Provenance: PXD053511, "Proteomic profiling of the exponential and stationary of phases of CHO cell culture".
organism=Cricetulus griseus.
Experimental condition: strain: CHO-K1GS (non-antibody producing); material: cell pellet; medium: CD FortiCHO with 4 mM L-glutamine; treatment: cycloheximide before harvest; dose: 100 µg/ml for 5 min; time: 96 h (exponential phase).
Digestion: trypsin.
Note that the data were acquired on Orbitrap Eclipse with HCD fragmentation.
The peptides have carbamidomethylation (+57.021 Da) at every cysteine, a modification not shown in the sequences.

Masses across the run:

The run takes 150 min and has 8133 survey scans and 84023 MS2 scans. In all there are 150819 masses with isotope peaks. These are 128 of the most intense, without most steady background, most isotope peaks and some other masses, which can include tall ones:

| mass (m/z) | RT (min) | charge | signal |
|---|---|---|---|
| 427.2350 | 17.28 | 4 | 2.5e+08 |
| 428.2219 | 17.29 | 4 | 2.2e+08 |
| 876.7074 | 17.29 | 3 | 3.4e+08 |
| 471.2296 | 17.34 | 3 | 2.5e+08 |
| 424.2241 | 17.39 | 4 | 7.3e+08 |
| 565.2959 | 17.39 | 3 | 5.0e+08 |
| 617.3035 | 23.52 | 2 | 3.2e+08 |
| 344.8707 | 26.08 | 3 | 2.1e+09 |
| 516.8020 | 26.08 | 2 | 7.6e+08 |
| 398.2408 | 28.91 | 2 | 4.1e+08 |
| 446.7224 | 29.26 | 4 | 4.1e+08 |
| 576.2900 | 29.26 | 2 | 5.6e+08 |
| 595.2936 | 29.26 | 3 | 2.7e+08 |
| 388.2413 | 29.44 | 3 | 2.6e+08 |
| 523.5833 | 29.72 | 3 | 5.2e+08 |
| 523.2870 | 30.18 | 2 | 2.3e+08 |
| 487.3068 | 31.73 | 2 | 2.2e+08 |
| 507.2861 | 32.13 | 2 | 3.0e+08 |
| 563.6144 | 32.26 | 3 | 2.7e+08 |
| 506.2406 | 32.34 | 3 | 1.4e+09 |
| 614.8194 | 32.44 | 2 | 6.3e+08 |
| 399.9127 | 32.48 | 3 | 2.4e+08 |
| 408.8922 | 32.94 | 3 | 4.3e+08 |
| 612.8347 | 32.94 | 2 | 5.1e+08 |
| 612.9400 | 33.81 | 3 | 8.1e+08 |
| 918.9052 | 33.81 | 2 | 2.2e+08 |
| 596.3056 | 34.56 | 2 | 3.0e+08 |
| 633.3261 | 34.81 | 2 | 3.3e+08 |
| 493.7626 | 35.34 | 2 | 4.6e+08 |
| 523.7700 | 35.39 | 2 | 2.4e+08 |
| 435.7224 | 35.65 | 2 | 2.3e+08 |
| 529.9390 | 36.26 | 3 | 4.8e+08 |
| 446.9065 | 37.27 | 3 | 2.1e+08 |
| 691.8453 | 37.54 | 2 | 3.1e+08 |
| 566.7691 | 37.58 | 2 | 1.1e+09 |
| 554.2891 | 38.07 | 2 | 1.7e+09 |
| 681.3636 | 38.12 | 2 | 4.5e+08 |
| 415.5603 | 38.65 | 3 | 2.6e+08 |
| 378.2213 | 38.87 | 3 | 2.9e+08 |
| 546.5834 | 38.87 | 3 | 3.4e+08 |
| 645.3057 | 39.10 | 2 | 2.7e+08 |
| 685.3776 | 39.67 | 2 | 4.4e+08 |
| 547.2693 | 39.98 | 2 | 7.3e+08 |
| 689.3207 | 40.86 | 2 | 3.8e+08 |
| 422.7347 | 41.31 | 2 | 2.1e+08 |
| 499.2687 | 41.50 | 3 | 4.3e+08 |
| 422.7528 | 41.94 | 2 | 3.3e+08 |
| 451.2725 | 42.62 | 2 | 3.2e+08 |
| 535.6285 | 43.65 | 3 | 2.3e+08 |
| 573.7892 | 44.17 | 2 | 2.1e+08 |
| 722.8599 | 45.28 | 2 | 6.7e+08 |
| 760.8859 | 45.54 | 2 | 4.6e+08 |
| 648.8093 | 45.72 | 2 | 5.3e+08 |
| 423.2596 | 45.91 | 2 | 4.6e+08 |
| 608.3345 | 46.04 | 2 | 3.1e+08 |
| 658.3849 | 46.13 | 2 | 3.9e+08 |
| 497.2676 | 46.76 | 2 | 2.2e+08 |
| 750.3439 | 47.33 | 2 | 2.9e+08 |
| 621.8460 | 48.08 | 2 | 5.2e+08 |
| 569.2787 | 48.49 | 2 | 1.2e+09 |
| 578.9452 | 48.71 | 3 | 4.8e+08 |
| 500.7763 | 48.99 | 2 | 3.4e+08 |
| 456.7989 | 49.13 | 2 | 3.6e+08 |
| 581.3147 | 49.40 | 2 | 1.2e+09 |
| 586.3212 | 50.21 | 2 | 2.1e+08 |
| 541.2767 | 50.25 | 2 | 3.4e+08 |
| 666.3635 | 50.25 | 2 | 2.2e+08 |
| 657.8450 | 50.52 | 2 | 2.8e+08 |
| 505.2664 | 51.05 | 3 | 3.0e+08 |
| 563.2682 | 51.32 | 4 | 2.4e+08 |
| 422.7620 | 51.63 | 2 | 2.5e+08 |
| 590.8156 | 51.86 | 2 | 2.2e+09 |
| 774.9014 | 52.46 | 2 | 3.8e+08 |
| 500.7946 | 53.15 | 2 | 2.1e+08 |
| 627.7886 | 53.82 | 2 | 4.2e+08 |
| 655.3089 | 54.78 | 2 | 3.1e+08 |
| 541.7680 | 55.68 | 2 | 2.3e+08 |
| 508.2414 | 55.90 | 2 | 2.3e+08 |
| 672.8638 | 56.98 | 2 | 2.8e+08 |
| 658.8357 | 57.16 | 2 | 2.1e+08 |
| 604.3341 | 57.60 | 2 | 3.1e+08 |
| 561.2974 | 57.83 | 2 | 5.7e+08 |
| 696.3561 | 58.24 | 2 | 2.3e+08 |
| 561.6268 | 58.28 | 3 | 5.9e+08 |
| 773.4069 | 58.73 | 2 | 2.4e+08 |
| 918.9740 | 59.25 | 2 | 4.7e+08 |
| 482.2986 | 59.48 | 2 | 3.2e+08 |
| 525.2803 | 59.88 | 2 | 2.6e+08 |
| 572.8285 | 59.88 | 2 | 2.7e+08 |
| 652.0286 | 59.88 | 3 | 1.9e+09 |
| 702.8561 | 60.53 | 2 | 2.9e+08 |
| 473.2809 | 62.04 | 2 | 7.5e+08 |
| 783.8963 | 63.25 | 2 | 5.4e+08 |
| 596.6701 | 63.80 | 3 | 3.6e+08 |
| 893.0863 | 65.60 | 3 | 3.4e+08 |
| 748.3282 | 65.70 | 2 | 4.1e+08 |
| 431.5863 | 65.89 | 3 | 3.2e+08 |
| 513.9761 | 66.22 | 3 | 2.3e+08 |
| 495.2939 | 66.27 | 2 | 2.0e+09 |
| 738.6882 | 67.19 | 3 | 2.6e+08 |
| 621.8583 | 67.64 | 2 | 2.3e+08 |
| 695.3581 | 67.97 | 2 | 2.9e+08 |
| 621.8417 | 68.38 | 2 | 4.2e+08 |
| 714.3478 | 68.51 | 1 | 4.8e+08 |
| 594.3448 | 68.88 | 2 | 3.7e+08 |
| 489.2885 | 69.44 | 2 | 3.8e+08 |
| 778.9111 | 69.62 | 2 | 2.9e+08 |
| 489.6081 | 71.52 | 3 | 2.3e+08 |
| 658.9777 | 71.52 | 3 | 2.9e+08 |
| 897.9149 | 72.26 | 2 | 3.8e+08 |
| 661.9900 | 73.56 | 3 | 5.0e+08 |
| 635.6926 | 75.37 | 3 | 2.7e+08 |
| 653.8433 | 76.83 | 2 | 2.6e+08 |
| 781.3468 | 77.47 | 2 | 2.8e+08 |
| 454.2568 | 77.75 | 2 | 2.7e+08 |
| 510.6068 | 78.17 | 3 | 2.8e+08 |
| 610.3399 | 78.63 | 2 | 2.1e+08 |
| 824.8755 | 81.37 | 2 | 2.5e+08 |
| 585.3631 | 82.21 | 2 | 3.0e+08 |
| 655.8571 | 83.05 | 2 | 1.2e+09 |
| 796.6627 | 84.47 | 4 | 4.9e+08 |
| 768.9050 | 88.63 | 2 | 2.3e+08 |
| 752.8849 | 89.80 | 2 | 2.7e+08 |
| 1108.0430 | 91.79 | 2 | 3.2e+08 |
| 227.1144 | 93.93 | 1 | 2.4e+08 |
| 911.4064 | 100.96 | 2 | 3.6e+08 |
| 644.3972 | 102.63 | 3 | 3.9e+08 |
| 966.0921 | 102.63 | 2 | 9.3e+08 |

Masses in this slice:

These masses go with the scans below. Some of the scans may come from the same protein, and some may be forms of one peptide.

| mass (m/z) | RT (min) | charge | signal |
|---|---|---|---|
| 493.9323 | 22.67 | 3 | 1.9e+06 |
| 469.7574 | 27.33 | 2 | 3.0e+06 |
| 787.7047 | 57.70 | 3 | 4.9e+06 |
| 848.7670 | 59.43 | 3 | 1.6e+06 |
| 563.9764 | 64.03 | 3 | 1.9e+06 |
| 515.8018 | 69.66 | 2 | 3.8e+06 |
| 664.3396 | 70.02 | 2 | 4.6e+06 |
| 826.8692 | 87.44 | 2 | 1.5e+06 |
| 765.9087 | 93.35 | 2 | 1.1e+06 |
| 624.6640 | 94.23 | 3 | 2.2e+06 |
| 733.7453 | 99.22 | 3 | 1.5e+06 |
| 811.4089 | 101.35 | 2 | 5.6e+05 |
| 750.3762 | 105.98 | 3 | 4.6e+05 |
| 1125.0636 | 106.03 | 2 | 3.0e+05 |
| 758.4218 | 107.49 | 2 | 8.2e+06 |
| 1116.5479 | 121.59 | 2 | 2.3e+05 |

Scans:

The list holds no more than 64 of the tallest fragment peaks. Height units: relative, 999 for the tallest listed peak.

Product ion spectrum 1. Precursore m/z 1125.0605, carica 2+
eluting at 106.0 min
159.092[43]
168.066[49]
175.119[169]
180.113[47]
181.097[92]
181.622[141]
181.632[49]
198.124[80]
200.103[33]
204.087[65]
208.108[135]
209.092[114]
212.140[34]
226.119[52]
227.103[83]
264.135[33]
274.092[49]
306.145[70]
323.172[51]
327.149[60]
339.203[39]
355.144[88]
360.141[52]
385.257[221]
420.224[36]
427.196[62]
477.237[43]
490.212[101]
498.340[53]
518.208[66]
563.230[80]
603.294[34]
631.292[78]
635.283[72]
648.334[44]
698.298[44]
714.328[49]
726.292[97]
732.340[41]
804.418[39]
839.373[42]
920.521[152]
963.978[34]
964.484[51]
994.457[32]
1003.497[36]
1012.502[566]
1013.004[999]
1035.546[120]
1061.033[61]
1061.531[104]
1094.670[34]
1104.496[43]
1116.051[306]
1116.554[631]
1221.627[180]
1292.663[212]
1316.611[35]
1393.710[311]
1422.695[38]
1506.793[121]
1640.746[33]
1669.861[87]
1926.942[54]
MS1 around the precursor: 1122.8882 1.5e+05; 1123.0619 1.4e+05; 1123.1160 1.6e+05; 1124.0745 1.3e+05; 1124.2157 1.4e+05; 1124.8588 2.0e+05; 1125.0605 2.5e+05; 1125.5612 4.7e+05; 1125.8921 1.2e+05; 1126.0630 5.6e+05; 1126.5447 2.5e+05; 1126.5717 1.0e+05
Rank 1: QPPPCYLTAWDSSTFLPLR (prob. 0.99)
Source protein: Prolactin regulatory element-binding protein (Preb, G3GXS8)
Peak identities: 175.119 = y1 | 385.257 = y3 | 498.340 = y4 | 920.521 = y8 | 1035.546 = y9 | 1221.627 = y10 | 1292.663 = y11 | 1393.710 = y12 | 1506.793 = y13 | 1669.861 = y14 | 1926.942 = y16 | 963.978 = y16^2+ | 1012.502 = y17^2+ | 1061.033 = y18^2+ | 226.119 = b2 | 323.172 = b3 | 420.224 = b4 | 1003.497 = y17-18^2+ | 208.108 = b2-18 | 209.092 = b2-17 | 306.145 = b3-17 | 563.230 = b5-17 | 726.292 = b6-17 | 839.373 = b7-17 | 198.124 = a2 | 1116.051 = p-18^2+ | 1116.554 = p-17^2+ | 355.144 = PPC internal | 518.208 = PPCY internal | 631.292 = PPCYL internal | 635.283 = PCYLT internal | 732.340 = PPCYLT internal | 159.092 = immonium W | 964.484 = y16^2+ isotope | 1013.004 = y17^2+ isotope | 1061.531 = y18^2+ isotope

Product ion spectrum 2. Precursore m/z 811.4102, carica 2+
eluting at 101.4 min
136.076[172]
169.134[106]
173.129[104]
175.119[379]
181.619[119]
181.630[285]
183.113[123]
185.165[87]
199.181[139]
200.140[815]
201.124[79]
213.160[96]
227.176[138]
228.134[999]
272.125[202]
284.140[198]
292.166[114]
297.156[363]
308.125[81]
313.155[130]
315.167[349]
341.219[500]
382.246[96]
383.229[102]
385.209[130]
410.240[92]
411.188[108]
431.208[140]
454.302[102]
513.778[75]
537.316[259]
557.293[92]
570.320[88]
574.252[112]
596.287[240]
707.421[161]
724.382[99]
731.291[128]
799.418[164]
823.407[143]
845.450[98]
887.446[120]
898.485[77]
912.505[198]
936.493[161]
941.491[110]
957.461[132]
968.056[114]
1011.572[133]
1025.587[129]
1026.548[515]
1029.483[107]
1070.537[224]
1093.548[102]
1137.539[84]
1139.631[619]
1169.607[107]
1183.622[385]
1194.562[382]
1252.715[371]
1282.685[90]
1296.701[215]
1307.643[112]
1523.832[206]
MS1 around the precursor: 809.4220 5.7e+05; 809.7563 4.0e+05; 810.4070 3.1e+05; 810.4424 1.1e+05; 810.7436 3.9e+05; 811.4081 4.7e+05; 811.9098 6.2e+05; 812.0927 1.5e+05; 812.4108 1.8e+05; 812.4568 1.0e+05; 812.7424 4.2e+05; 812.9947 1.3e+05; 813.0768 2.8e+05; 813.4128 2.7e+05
Rank 1: LNSIGSYYKPWFF (prob. 0.99)
Source protein: Delta(24)-sterol reductase (Dhcr24, A0A8C2N0T1)
Peak identities: 313.155 = y2 | 596.287 = y4 | 724.382 = y5 | 887.446 = y6 | 1137.539 = y8 | 1194.562 = y9 | 1307.643 = y10 | 228.134 = b2 | 315.167 = b3 | 297.156 = b3-18 | 410.240 = b4-18 | 200.140 = a2 | 308.125 = GSY internal | 431.208 = PWF internal | 136.076 = immonium Y

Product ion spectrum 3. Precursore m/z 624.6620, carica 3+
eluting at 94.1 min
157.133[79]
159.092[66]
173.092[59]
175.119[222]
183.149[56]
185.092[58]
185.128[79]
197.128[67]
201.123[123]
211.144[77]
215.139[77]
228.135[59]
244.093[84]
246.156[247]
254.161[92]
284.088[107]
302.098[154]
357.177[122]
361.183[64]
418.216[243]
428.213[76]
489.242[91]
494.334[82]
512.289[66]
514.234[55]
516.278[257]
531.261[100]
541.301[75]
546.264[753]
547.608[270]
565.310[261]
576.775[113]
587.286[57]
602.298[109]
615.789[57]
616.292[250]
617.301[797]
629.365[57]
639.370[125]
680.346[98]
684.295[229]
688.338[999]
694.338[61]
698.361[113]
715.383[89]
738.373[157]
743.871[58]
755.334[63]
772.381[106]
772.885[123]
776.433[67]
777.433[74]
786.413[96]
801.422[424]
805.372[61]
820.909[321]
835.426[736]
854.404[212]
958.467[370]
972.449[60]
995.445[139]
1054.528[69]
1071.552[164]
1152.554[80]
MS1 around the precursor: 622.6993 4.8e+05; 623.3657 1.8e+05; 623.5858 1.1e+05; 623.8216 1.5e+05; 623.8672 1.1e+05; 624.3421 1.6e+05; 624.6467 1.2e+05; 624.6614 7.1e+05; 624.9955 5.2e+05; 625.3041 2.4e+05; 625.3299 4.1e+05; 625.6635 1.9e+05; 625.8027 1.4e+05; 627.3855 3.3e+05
Rank 1: ATMNLALAGDILAAGQDAR (prob. 0.99)
Source protein: Prolactin regulatory element-binding protein (Preb, G3GXS8)
Peak identities: 175.119 = y1 | 246.156 = y2 | 361.183 = y3 | 489.242 = y4 | 546.264 = y5 | 617.301 = y6 | 688.338 = y7 | 801.422 = y8 | 173.092 = b2 | 531.261 = b5 | 602.298 = b6 | 715.383 = b7 | 786.413 = b8 | 958.467 = b10 | 1071.552 = b11 | 514.234 = b5-17 | 698.361 = b7-17 | 1054.528 = b11-17 | 157.133 = LA-28 internal | 185.128 = LA internal | 228.135 = NL internal | 244.093 = QD internal | 357.177 = LAGD internal
Another precursor seems to contribute: VPIWDQDIQFLPGSQK (3+, m/z 624.33): 197.128 = b2 | 516.278 = y5 | 629.365 = y6 | 776.433 = y7 | 854.404 = b7

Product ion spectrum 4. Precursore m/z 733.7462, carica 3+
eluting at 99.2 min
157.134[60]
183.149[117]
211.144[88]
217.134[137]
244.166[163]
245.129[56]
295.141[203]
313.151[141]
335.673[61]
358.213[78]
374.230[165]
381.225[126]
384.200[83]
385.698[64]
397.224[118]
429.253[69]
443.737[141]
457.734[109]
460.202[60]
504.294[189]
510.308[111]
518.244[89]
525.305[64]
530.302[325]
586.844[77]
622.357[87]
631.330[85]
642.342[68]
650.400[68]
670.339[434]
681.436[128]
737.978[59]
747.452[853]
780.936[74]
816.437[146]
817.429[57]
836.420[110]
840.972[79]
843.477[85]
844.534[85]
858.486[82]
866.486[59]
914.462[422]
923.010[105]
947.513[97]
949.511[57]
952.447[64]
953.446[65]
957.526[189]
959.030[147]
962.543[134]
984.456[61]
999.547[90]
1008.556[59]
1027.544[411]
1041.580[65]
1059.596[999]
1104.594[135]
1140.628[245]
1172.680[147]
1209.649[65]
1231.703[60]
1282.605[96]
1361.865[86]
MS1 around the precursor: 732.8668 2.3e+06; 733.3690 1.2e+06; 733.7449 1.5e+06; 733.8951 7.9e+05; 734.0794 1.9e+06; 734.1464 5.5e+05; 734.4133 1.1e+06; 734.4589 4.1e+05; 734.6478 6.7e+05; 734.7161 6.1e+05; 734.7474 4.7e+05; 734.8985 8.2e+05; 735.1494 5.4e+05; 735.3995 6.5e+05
Rank 1: PIWLCPFILPSQPGLVHPK (prob. 0.99)
Source protein: Delta(24)-sterol reductase (Dhcr24, A0A8C2N0T1)
Peak identities: 244.166 = y2 | 381.225 = y3 | 650.400 = y6 | 747.452 = y7 | 374.230 = y7^2+ | 962.543 = y9 | 1059.596 = y10 | 530.302 = y10^2+ | 1172.680 = y11 | 586.844 = y11^2+ | 211.144 = b2 | 397.224 = b3 | 510.308 = b4 | 670.339 = b5 | 914.462 = b7 | 1027.544 = b8 | 1140.628 = b9 | 858.486 = y8-17 | 1041.580 = y10-18 | 183.149 = a2 | 642.342 = a5 | 999.547 = a8 | 217.134 = PF-28 internal | 245.129 = PF internal | 295.141 = PSQ-18 internal | 313.151 = PSQ internal | 358.213 = PFI internal | 460.202 = WLC internal | 504.294 = PGLVH internal | 518.244 = LCPF internal

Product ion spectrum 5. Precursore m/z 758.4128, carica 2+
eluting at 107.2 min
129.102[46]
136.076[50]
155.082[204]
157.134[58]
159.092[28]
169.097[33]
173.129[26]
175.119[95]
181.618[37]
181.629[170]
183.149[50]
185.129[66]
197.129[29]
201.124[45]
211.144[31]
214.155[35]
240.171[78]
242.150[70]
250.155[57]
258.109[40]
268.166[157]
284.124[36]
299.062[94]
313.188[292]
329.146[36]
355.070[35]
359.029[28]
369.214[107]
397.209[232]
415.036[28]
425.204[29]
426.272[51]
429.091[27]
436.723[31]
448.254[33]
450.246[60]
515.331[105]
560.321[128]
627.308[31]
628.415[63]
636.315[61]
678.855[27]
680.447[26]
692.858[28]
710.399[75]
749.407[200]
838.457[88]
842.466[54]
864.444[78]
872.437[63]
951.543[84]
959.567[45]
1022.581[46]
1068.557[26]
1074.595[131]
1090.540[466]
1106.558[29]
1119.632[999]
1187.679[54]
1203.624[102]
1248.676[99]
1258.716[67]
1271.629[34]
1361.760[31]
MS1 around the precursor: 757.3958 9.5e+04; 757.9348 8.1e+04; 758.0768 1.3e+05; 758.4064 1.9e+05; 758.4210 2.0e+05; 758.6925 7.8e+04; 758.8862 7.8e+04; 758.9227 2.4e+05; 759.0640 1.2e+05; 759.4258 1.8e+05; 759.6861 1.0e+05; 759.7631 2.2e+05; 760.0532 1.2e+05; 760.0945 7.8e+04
Rank 1: not identified
Part of the spectrum fits: GPLEPALQFLFQR (2+, m/z 758.42): 155.082 = b2 | 175.119 = y1 | 268.166 = b3 | 397.209 = b4 | 450.246 = y3 | 710.399 = y5 | 838.457 = y6 | 951.543 = y7 | 1022.581 = y8 | 1119.632 = y9 | 1248.676 = y10 | 1361.760 = y11

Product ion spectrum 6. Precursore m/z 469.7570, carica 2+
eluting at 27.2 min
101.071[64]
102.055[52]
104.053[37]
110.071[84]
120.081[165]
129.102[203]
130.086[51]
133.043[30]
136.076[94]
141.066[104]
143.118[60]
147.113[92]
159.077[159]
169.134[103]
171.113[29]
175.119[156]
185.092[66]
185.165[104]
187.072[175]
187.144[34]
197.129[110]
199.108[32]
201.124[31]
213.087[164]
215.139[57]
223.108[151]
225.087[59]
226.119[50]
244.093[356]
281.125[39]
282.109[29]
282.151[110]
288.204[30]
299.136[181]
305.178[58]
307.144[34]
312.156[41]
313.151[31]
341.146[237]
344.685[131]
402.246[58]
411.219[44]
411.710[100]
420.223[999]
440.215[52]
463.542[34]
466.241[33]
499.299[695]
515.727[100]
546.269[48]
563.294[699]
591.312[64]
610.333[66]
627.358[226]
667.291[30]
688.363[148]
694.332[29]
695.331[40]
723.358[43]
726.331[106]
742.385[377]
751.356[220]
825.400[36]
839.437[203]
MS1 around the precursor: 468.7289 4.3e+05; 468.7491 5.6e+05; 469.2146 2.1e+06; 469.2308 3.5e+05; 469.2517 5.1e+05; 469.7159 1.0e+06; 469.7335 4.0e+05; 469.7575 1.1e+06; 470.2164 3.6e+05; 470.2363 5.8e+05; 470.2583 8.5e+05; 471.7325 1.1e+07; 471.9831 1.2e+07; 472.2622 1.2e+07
Rank 1: VPDQPGGLR (prob. 0.99)
Source protein: Prolactin regulatory element-binding protein (Preb, G3GXS8)
Peak identities: 175.119 = y1 | 288.204 = y2 | 402.246 = y4 | 499.299 = y5 | 627.358 = y6 | 742.385 = y7 | 839.437 = y8 | 420.223 = y8^2+ | 197.129 = b2 | 312.156 = b3 | 440.215 = b4 | 610.333 = y6-17 | 411.219 = y8-18^2+ | 411.710 = y8-17^2+ | 169.134 = a2 | 341.146 = PDQ internal | 101.071 = immonium Q
Another precursor seems to contribute: GEGMPQYR (2+, m/z 469.21): 187.072 = b2 | 244.093 = b3 | 466.241 = y3 | 563.294 = y4 | 694.332 = y5 | 751.356 = y6

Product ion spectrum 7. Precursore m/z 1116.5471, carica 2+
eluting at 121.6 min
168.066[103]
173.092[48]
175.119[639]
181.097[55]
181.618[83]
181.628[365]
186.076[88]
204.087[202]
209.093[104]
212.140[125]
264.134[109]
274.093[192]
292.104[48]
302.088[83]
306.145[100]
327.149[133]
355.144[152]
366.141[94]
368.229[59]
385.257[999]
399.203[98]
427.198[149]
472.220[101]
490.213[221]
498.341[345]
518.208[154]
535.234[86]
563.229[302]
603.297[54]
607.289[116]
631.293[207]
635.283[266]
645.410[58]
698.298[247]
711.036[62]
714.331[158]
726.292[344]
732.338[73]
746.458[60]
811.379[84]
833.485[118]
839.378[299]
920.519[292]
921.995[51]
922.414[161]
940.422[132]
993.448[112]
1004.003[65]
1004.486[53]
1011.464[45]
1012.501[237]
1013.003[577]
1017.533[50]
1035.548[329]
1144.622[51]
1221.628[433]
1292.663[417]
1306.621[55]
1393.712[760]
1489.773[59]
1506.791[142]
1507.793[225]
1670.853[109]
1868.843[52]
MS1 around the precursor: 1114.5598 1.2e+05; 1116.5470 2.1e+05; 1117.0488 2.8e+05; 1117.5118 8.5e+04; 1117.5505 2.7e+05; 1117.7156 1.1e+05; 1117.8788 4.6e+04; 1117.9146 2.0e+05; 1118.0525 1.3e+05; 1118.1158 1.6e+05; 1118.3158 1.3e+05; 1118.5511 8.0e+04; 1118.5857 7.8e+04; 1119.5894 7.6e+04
Compared with scan 1, this peptide measures about 17.03 Da lighter. The peaks in common include that scan's y4, y8, y9, y10, y11, y12, y13 and y17^2+. Shifted by that mass: that scan's b2 to 209.093, b3 to 306.145.
Rank 1: (-17.03)-QPPPCYLTAWDSSTFLPLR (prob. 0.99)
Source protein: Prolactin regulatory element-binding protein (Preb, G3GXS8)
Peak identities: 175.119 = y1 | 385.257 = y3 | 498.341 = y4 | 645.410 = y5 | 746.458 = y6 | 833.485 = y7 | 920.519 = y8 | 1035.548 = y9 | 1221.628 = y10 | 1292.663 = y11 | 1393.712 = y12 | 1506.791 = y13 | 1012.501 = y17^2+ | 209.093 = b2 | 306.145 = b3 | 563.229 = b5 | 726.292 = b6 | 839.378 = b7 | 940.422 = b8 | 1011.464 = b9 | 368.229 = y3-17 | 1017.533 = y9-18 | 1489.773 = y13-17 | 922.414 = b8-18 | 993.448 = b9-18 | 181.097 = a2 | 535.234 = a5 | 698.298 = a6 | 811.379 = a7 | 173.092 = TA internal | 355.144 = PPC internal | 518.208 = PPCY internal | 631.293 = PPCYL internal | 635.283 = PCYLT internal | 732.338 = PPCYLT internal | 1507.793 = y13 isotope

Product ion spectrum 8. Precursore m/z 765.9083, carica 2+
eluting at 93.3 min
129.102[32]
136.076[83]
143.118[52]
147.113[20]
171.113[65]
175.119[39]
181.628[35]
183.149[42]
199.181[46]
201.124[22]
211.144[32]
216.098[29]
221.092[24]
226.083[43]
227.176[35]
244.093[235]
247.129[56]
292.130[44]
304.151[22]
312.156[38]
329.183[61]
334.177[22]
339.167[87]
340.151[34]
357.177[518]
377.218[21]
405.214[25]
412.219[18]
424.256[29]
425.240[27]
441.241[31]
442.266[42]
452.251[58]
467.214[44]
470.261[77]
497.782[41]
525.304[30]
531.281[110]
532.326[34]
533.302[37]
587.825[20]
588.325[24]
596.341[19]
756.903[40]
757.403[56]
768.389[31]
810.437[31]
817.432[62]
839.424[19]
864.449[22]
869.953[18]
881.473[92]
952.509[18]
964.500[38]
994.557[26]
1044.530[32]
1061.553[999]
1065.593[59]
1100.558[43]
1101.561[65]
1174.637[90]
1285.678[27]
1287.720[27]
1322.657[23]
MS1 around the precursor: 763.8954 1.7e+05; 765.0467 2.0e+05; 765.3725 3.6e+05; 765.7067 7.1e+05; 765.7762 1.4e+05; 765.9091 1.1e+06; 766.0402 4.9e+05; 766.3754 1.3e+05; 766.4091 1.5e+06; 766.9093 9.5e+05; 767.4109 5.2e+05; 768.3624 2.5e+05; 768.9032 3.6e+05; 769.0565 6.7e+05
Rank 1: QDIIPFGNNPIFR (prob. 0.99)
Source protein: Delta(24)-sterol reductase (Dhcr24, A0A8C2N0T1)
Peak identities: 175.119 = y1 | 532.326 = y4 | 817.432 = y7 | 964.500 = y8 | 1061.553 = y9 | 531.281 = y9^2+ | 1174.637 = y10 | 587.825 = y10^2+ | 1287.720 = y11 | 244.093 = b2 | 357.177 = b3 | 470.261 = b4 | 1044.530 = y9-17 | 226.083 = b2-18 | 339.167 = b3-18 | 340.151 = b3-17 | 452.251 = b4-18 | 216.098 = a2 | 329.183 = a3 | 442.266 = a4 | 756.903 = p-18^2+ | 183.149 = IP-28 internal | 199.181 = II-28 internal | 211.144 = IP internal | 227.176 = II internal | 588.325 = y10^2+ isotope | 757.403 = p-18^2+ isotope

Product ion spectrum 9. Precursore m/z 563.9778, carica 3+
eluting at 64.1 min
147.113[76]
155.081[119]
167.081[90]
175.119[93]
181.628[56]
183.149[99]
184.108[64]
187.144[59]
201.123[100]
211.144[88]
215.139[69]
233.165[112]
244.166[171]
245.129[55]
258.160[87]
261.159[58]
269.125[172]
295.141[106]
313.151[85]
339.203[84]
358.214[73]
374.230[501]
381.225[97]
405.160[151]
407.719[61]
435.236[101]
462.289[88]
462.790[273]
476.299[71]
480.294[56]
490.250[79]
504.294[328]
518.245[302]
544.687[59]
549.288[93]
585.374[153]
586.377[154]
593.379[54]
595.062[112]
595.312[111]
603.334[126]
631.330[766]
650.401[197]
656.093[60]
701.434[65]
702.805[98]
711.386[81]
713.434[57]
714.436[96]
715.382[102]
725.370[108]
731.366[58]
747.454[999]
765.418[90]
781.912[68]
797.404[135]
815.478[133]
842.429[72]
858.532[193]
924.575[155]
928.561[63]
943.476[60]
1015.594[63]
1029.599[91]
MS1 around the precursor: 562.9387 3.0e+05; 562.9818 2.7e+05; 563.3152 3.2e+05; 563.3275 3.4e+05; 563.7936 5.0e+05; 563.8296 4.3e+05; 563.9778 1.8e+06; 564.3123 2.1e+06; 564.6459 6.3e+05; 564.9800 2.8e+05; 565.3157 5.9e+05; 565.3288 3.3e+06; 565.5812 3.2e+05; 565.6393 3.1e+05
Relative to scan 4, the neutral mass is about 509.31 Da lighter. The peaks in common include scan 4's y2, y3, y6, y7 and y7^2+. Shifted by that mass: that scan's b7 to 405.160 (b3 here), b8 to 518.245 (b4 here), b9 to 631.330 (b5 here).
Rank 1: CPFILPSQPGLVHPK (prob. 0.99)
Source protein: Delta(24)-sterol reductase (Dhcr24, A0A8C2N0T1)
Peak identities: 147.113 = y1 | 244.166 = y2 | 381.225 = y3 | 480.294 = y4 | 593.379 = y5 | 650.401 = y6 | 747.454 = y7 | 374.230 = y7^2+ | 405.160 = b3 | 518.245 = b4 | 631.330 = b5 | 943.476 = b8 | 797.404 = b7-18 | 490.250 = a4 | 603.334 = a5 | 155.081 = PG internal | 183.149 = LP-28 internal | 211.144 = LP internal | 233.165 = FI-28 internal | 245.129 = PF internal | 261.159 = FI internal | 295.141 = PSQ-18 internal | 313.151 = PSQ internal | 358.214 = PFI internal | 504.294 = PGLVH internal

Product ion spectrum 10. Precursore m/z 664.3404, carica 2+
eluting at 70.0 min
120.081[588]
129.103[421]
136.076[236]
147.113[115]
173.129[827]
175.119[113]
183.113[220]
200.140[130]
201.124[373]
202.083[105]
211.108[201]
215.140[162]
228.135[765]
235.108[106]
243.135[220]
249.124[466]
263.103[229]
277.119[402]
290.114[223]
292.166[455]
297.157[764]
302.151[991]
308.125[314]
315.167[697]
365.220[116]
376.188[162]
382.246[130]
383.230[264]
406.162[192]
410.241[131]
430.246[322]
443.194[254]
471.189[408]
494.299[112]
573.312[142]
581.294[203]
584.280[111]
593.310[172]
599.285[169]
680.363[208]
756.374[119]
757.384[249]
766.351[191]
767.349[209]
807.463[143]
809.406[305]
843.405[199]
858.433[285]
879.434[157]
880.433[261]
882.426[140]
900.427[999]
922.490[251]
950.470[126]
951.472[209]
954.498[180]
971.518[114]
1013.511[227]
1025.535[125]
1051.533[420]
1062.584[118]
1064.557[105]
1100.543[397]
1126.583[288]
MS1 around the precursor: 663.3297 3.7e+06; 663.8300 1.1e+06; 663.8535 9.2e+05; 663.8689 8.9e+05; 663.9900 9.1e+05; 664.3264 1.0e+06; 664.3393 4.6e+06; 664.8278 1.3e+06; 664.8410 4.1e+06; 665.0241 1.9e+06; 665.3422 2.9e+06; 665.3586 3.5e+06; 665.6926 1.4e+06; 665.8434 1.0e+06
Relative to scan 2, this peptide measures about 294.14 Da lighter. The peaks in common include that scan's b2 and b3. Moved by the same mass: that scan's y4 to 302.151 (y2 here), y5 to 430.246 (y3 here), y6 to 593.310 (y4 here), y8 to 843.405 (y6 here), y9 to 900.427 (y7 here).
Rank 1: LNSIGSYYKPW (prob. 0.99)
Source protein: Delta(24)-sterol reductase (Dhcr24, A0A8C2N0T1)
Peak identities: 302.151 = y2 | 430.246 = y3 | 593.310 = y4 | 756.374 = y5 | 843.405 = y6 | 900.427 = y7 | 1013.511 = y8 | 1100.543 = y9 | 228.135 = b2 | 315.167 = b3 | 599.285 = y10-17^2+ | 211.108 = b2-17 | 297.157 = b3-18 | 410.241 = b4-18 | 200.140 = a2 | 290.114 = GSY-18 internal | 308.125 = GSY internal | 471.189 = GSYY internal | 136.076 = immonium Y

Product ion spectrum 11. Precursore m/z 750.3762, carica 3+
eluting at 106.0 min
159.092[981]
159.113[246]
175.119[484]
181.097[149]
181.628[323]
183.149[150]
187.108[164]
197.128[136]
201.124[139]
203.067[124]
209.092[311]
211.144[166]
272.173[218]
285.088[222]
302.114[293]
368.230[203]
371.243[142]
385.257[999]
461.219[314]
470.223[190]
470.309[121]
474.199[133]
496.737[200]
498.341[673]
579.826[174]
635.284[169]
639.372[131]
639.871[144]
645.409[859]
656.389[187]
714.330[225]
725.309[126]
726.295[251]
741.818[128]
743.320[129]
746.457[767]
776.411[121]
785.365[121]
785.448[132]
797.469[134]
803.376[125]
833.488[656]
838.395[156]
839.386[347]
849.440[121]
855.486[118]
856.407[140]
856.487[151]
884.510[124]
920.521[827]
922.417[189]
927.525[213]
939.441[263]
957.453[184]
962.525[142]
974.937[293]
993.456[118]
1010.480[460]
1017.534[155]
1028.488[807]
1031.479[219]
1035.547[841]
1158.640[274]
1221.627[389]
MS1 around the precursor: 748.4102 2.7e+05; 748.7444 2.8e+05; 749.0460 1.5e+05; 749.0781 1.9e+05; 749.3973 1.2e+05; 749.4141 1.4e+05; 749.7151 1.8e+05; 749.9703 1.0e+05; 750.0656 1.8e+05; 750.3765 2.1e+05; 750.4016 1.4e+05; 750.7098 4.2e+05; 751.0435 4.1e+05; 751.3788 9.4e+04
Same neutral mass as scan 1, in a different charge state and at about the same time. The peaks in common include scan 1's y1, y3, y4, y8, y9 and y10.
Rank 1: QPPPCYLTAWDSSTFLPLR (prob. 0.99)
Source protein: Prolactin regulatory element-binding protein (Preb, G3GXS8)
Peak identities: 175.119 = y1 | 385.257 = y3 | 498.341 = y4 | 645.409 = y5 | 746.457 = y6 | 833.488 = y7 | 920.521 = y8 | 1035.547 = y9 | 1221.627 = y10 | 743.320 = b6 | 856.407 = b7 | 957.453 = b8 | 1028.488 = b9 | 368.230 = y3-17 | 1017.534 = y9-18 | 209.092 = b2-17 | 725.309 = b6-18 | 726.295 = b6-17 | 838.395 = b7-18 | 939.441 = b8-18 | 1010.480 = b9-18 | 183.149 = LP-28 internal | 203.067 = DS internal | 211.144 = LP internal | 302.114 = WD internal | 474.199 = TAWD internal | 635.284 = PCYLT internal | 159.092 = immonium W
Another precursor seems to contribute: LDHTLQSPWEIAAQWVVPR (3+, m/z 749.40): 272.173 = y2 | 371.243 = y3 | 470.309 = y4 | 656.389 = y5 | 855.486 = y7

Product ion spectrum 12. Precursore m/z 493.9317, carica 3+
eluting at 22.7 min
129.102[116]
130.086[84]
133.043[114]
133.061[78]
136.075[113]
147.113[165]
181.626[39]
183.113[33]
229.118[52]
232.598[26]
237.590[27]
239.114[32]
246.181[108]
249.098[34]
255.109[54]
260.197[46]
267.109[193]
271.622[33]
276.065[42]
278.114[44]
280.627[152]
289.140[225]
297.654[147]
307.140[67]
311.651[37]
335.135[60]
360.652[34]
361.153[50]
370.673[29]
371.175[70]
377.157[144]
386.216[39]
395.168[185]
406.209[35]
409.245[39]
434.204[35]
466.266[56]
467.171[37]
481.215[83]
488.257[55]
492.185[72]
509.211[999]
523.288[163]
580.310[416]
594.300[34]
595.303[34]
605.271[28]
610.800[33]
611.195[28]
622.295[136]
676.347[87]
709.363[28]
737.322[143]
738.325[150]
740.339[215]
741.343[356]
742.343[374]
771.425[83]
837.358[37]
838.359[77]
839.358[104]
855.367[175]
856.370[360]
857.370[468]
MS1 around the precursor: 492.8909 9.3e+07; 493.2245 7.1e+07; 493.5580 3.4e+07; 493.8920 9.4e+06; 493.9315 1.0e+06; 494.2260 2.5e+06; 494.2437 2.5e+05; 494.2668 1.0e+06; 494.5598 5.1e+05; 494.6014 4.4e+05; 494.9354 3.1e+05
Rank 1: KSGAEVHPEGVELK (prob. 0.90)
Source protein: Prolactin regulatory element-binding protein (Preb, G3GXS8)
Peak identities: 147.113 = y1 | 260.197 = y2 | 771.425 = y7 | 386.216 = y7^2+ | 676.347 = y13^2+ | 709.363 = b7 | 610.800 = b12^2+ | 129.102 = y1-18 | 130.086 = y1-17 | 488.257 = p-17^3+
Another precursor seems to contribute: HEQNIDCGGGYVK (3+, m/z 492.89): 246.181 = y2 | 267.109 = b2 | 395.168 = b3 | 409.245 = y3 | 466.266 = y4 | 509.211 = b4 | 523.288 = y5 | 580.310 = y6 | 622.295 = b5 | 737.322 = b6 | 740.339 = y7 | 855.367 = y8

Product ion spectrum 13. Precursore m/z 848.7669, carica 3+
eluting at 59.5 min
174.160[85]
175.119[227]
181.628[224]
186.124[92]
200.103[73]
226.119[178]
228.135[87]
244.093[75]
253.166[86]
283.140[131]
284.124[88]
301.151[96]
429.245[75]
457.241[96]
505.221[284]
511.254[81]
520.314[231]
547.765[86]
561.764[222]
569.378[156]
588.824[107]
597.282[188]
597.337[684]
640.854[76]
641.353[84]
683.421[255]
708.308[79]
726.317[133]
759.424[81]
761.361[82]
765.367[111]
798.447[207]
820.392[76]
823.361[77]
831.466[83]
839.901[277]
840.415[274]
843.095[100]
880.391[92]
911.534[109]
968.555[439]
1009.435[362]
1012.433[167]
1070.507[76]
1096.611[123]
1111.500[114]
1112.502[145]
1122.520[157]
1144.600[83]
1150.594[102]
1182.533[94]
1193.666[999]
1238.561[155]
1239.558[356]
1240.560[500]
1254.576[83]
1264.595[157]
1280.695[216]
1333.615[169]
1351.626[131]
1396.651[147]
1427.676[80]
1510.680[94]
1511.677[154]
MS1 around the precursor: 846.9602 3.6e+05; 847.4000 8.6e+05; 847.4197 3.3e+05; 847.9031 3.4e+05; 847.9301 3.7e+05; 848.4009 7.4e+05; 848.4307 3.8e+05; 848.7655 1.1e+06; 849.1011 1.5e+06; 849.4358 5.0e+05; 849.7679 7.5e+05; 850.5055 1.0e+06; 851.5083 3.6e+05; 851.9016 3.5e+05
Rank 1: AQSQHSSPGEIAASPQGLDNPALLR (prob. 0.99)
Source protein: DNA-damage inducible protein 2 (LOC100753562, A0A8C2QPC3)
Peak identities: 175.119 = y1 | 569.378 = y5 | 683.421 = y6 | 798.447 = y7 | 911.534 = y8 | 968.555 = y9 | 1096.611 = y10 | 1193.666 = y11 | 597.337 = y11^2+ | 1280.695 = y12 | 640.854 = y12^2+ | 200.103 = b2 | 726.317 = b7 | 880.391 = b9 | 1009.435 = b10 | 505.221 = b10^2+ | 1122.520 = b11 | 561.764 = b11^2+ | 597.282 = b12^2+ | 1264.595 = b13 | 1351.626 = b14 | 588.824 = y11-17^2+ | 759.424 = y15-18^2+ | 708.308 = b7-18 | 1333.615 = b14-18 | 843.095 = p-17^3+ | 226.119 = PQ internal | 283.140 = PQG internal | 284.124 = PGE internal | 511.254 = PQGLD internal | 641.353 = y12^2+ isotope

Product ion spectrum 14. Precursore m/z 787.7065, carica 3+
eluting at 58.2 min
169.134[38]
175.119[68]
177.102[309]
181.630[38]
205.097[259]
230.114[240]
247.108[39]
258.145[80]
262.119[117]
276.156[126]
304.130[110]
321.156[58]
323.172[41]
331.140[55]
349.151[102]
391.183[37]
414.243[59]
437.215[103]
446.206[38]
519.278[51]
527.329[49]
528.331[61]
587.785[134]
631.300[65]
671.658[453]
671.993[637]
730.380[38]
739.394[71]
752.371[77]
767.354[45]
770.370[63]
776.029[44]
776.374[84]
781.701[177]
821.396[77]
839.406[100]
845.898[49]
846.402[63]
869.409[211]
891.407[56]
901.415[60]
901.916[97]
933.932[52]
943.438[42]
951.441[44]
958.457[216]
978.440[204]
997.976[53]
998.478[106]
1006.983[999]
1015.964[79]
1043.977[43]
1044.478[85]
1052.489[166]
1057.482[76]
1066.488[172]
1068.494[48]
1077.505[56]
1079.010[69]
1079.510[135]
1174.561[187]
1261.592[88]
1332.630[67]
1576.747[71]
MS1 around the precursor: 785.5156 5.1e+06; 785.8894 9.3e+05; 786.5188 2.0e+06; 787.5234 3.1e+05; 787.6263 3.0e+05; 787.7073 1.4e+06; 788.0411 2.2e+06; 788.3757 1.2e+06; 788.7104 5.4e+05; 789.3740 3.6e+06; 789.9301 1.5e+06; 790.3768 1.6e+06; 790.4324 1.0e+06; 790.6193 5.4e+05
Rank 1: GFGSPPQNPFASPVSDEQKDEK (prob. 0.99)
Source protein: Nucleoporin NUP42 (Nup42, A0A8C2ML28)
Peak identities: 276.156 = y2 | 391.183 = y3 | 519.278 = y4 | 776.374 = y6 | 891.407 = y7 | 978.440 = y8 | 1077.505 = y9 | 1174.561 = y10 | 587.785 = y10^2+ | 1261.592 = y11 | 631.300 = y11^2+ | 1332.630 = y12 | 1576.747 = y14 | 845.898 = y15^2+ | 958.457 = y17^2+ | 1006.983 = y18^2+ | 1079.010 = y20^2+ | 205.097 = b2 | 262.119 = b3 | 349.151 = b4 | 446.206 = b5 | 258.145 = y2-18 | 901.415 = y16-17^2+ | 997.976 = y18-18^2+ | 998.478 = y18-17^2+ | 331.140 = b4-18 | 767.354 = b8-18 | 177.102 = a2 | 321.156 = a4 | 781.701 = p-18^3+ | 323.172 = PPQ internal | 437.215 = PPQN internal | 846.402 = y15^2+ isotope | 901.916 = y16-17^2+ isotope | 1079.510 = y20^2+ isotope

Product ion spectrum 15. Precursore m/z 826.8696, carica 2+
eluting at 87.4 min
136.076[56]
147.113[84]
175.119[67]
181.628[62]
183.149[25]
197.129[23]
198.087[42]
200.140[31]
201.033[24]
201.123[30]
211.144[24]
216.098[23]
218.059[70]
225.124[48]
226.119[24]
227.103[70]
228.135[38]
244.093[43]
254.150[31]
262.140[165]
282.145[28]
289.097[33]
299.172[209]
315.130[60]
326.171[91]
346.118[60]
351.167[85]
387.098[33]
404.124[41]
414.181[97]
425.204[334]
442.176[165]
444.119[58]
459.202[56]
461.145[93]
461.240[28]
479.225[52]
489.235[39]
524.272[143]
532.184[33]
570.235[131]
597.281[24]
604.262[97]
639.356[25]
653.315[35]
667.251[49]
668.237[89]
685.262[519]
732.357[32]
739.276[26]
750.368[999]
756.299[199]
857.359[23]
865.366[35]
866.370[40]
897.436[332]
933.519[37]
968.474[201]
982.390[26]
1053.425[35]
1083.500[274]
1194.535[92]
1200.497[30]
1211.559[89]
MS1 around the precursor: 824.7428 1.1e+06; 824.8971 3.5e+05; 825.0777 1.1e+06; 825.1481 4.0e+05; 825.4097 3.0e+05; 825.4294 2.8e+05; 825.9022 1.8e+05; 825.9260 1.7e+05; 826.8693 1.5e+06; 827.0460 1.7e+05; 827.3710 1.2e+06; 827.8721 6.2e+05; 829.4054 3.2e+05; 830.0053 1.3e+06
Rank 1: (-17.03)-QLGCQDAFPEVYDK (prob. 0.99)
Source protein: Delta(24)-sterol reductase (Dhcr24, A0A8C2N0T1)
Peak identities: 147.113 = y1 | 262.140 = y2 | 425.204 = y3 | 524.272 = y4 | 653.315 = y5 | 750.368 = y6 | 897.436 = y7 | 968.474 = y8 | 1083.500 = y9 | 1211.559 = y10 | 225.124 = b2 | 282.145 = b3 | 442.176 = b4 | 570.235 = b5 | 685.262 = b6 | 756.299 = b7 | 732.357 = y6-18 | 1194.535 = y10-17 | 597.281 = y10-18^2+ | 667.251 = b6-18 | 668.237 = b6-17 | 739.276 = b7-17 | 197.129 = a2 | 254.150 = a3 | 414.181 = a4 | 216.098 = QD-28 internal | 218.059 = GC internal | 227.103 = PE internal | 244.093 = QD internal | 289.097 = CQ internal | 315.130 = QDA internal | 326.171 = PEV internal | 346.118 = GCQ internal | 404.124 = CQD internal | 459.202 = LGCQ internal | 461.145 = GCQD internal | 489.235 = PEVY internal | 604.262 = PEVYD internal | 136.076 = immonium Y

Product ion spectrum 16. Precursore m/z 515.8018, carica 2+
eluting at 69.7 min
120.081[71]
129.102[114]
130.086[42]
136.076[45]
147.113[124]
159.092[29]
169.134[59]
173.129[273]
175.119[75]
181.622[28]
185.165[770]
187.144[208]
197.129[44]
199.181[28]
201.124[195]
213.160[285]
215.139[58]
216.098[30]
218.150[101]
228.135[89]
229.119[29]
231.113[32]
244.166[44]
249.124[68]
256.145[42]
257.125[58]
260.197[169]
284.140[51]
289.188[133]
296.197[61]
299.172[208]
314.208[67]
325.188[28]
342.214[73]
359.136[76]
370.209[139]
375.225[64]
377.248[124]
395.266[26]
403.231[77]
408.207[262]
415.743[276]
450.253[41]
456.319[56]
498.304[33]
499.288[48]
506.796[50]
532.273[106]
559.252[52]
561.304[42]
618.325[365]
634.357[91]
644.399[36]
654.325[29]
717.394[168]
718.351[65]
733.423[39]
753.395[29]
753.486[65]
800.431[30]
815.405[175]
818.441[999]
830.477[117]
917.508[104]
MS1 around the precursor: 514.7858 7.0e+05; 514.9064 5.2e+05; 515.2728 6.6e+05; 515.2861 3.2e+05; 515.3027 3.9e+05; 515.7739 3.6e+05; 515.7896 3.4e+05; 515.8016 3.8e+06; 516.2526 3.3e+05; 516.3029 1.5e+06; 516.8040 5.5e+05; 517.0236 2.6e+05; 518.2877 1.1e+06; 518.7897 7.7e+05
Rank 1: LVTVGWDLK (prob. 0.99)
Source protein: Prolactin regulatory element-binding protein (Preb, G3GXS8)
Peak identities: 147.113 = y1 | 260.197 = y2 | 375.225 = y3 | 561.304 = y4 | 618.325 = y5 | 717.394 = y6 | 818.441 = y7 | 917.508 = y8 | 213.160 = b2 | 314.208 = b3 | 129.102 = y1-18 | 130.086 = y1-17 | 800.431 = y7-18 | 450.253 = y8-18^2+ | 296.197 = b3-18 | 395.266 = b4-18 | 753.395 = b7-18 | 185.165 = a2 | 506.796 = p-18^2+ | 173.129 = VT-28 internal | 201.124 = VT internal | 229.119 = DL internal | 359.136 = GWD internal | 159.092 = immonium W

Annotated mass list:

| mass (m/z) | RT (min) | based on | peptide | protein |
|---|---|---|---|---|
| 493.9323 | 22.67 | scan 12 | KSGAEVHPEGVELK | Preb |
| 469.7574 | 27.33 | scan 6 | VPDQPGGLR | Preb |
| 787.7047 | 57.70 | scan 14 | GFGSPPQNPFASPVSDEQKDEK | Nup42 |
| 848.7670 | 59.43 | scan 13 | AQSQHSSPGEIAASPQGLDNPALLR | DNA-damage inducible protein 2 (A0A8C2QPC3) |
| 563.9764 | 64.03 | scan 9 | CPFILPSQPGLVHPK | Dhcr24 |
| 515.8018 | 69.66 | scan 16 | LVTVGWDLK | Preb |
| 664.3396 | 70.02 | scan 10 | LNSIGSYYKPW | Dhcr24 |
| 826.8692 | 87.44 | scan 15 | (-17.03)-QLGCQDAFPEVYDK | Dhcr24 |
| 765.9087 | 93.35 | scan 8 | QDIIPFGNNPIFR | Dhcr24 |
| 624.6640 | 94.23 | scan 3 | ATMNLALAGDILAAGQDAR | Preb |
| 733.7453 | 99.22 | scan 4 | PIWLCPFILPSQPGLVHPK | Dhcr24 |
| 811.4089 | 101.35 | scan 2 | LNSIGSYYKPWFF | Dhcr24 |
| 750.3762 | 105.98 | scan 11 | QPPPCYLTAWDSSTFLPLR | Preb |
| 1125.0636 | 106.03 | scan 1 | QPPPCYLTAWDSSTFLPLR | Preb |
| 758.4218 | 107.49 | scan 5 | unknown | - |
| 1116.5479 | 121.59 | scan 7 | (-17.03)-QPPPCYLTAWDSSTFLPLR | Preb |

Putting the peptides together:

- Scans 1, 3, 6, 7, 11, 12 and 16: 5 peptides of Prolactin regulatory element-binding protein (Preb, G3GXS8). These scans cover residues 71-89, 127-140, 210-218, 255-263 and 276-294 of its 417 residues.
- Scans 2, 4, 8, 9, 10 and 15: 6 peptides of Delta(24)-sterol reductase (Dhcr24, A0A8C2N0T1). These scans cover residues 293-305, 340-352, 409-427 and 496-509 of its 516 residues.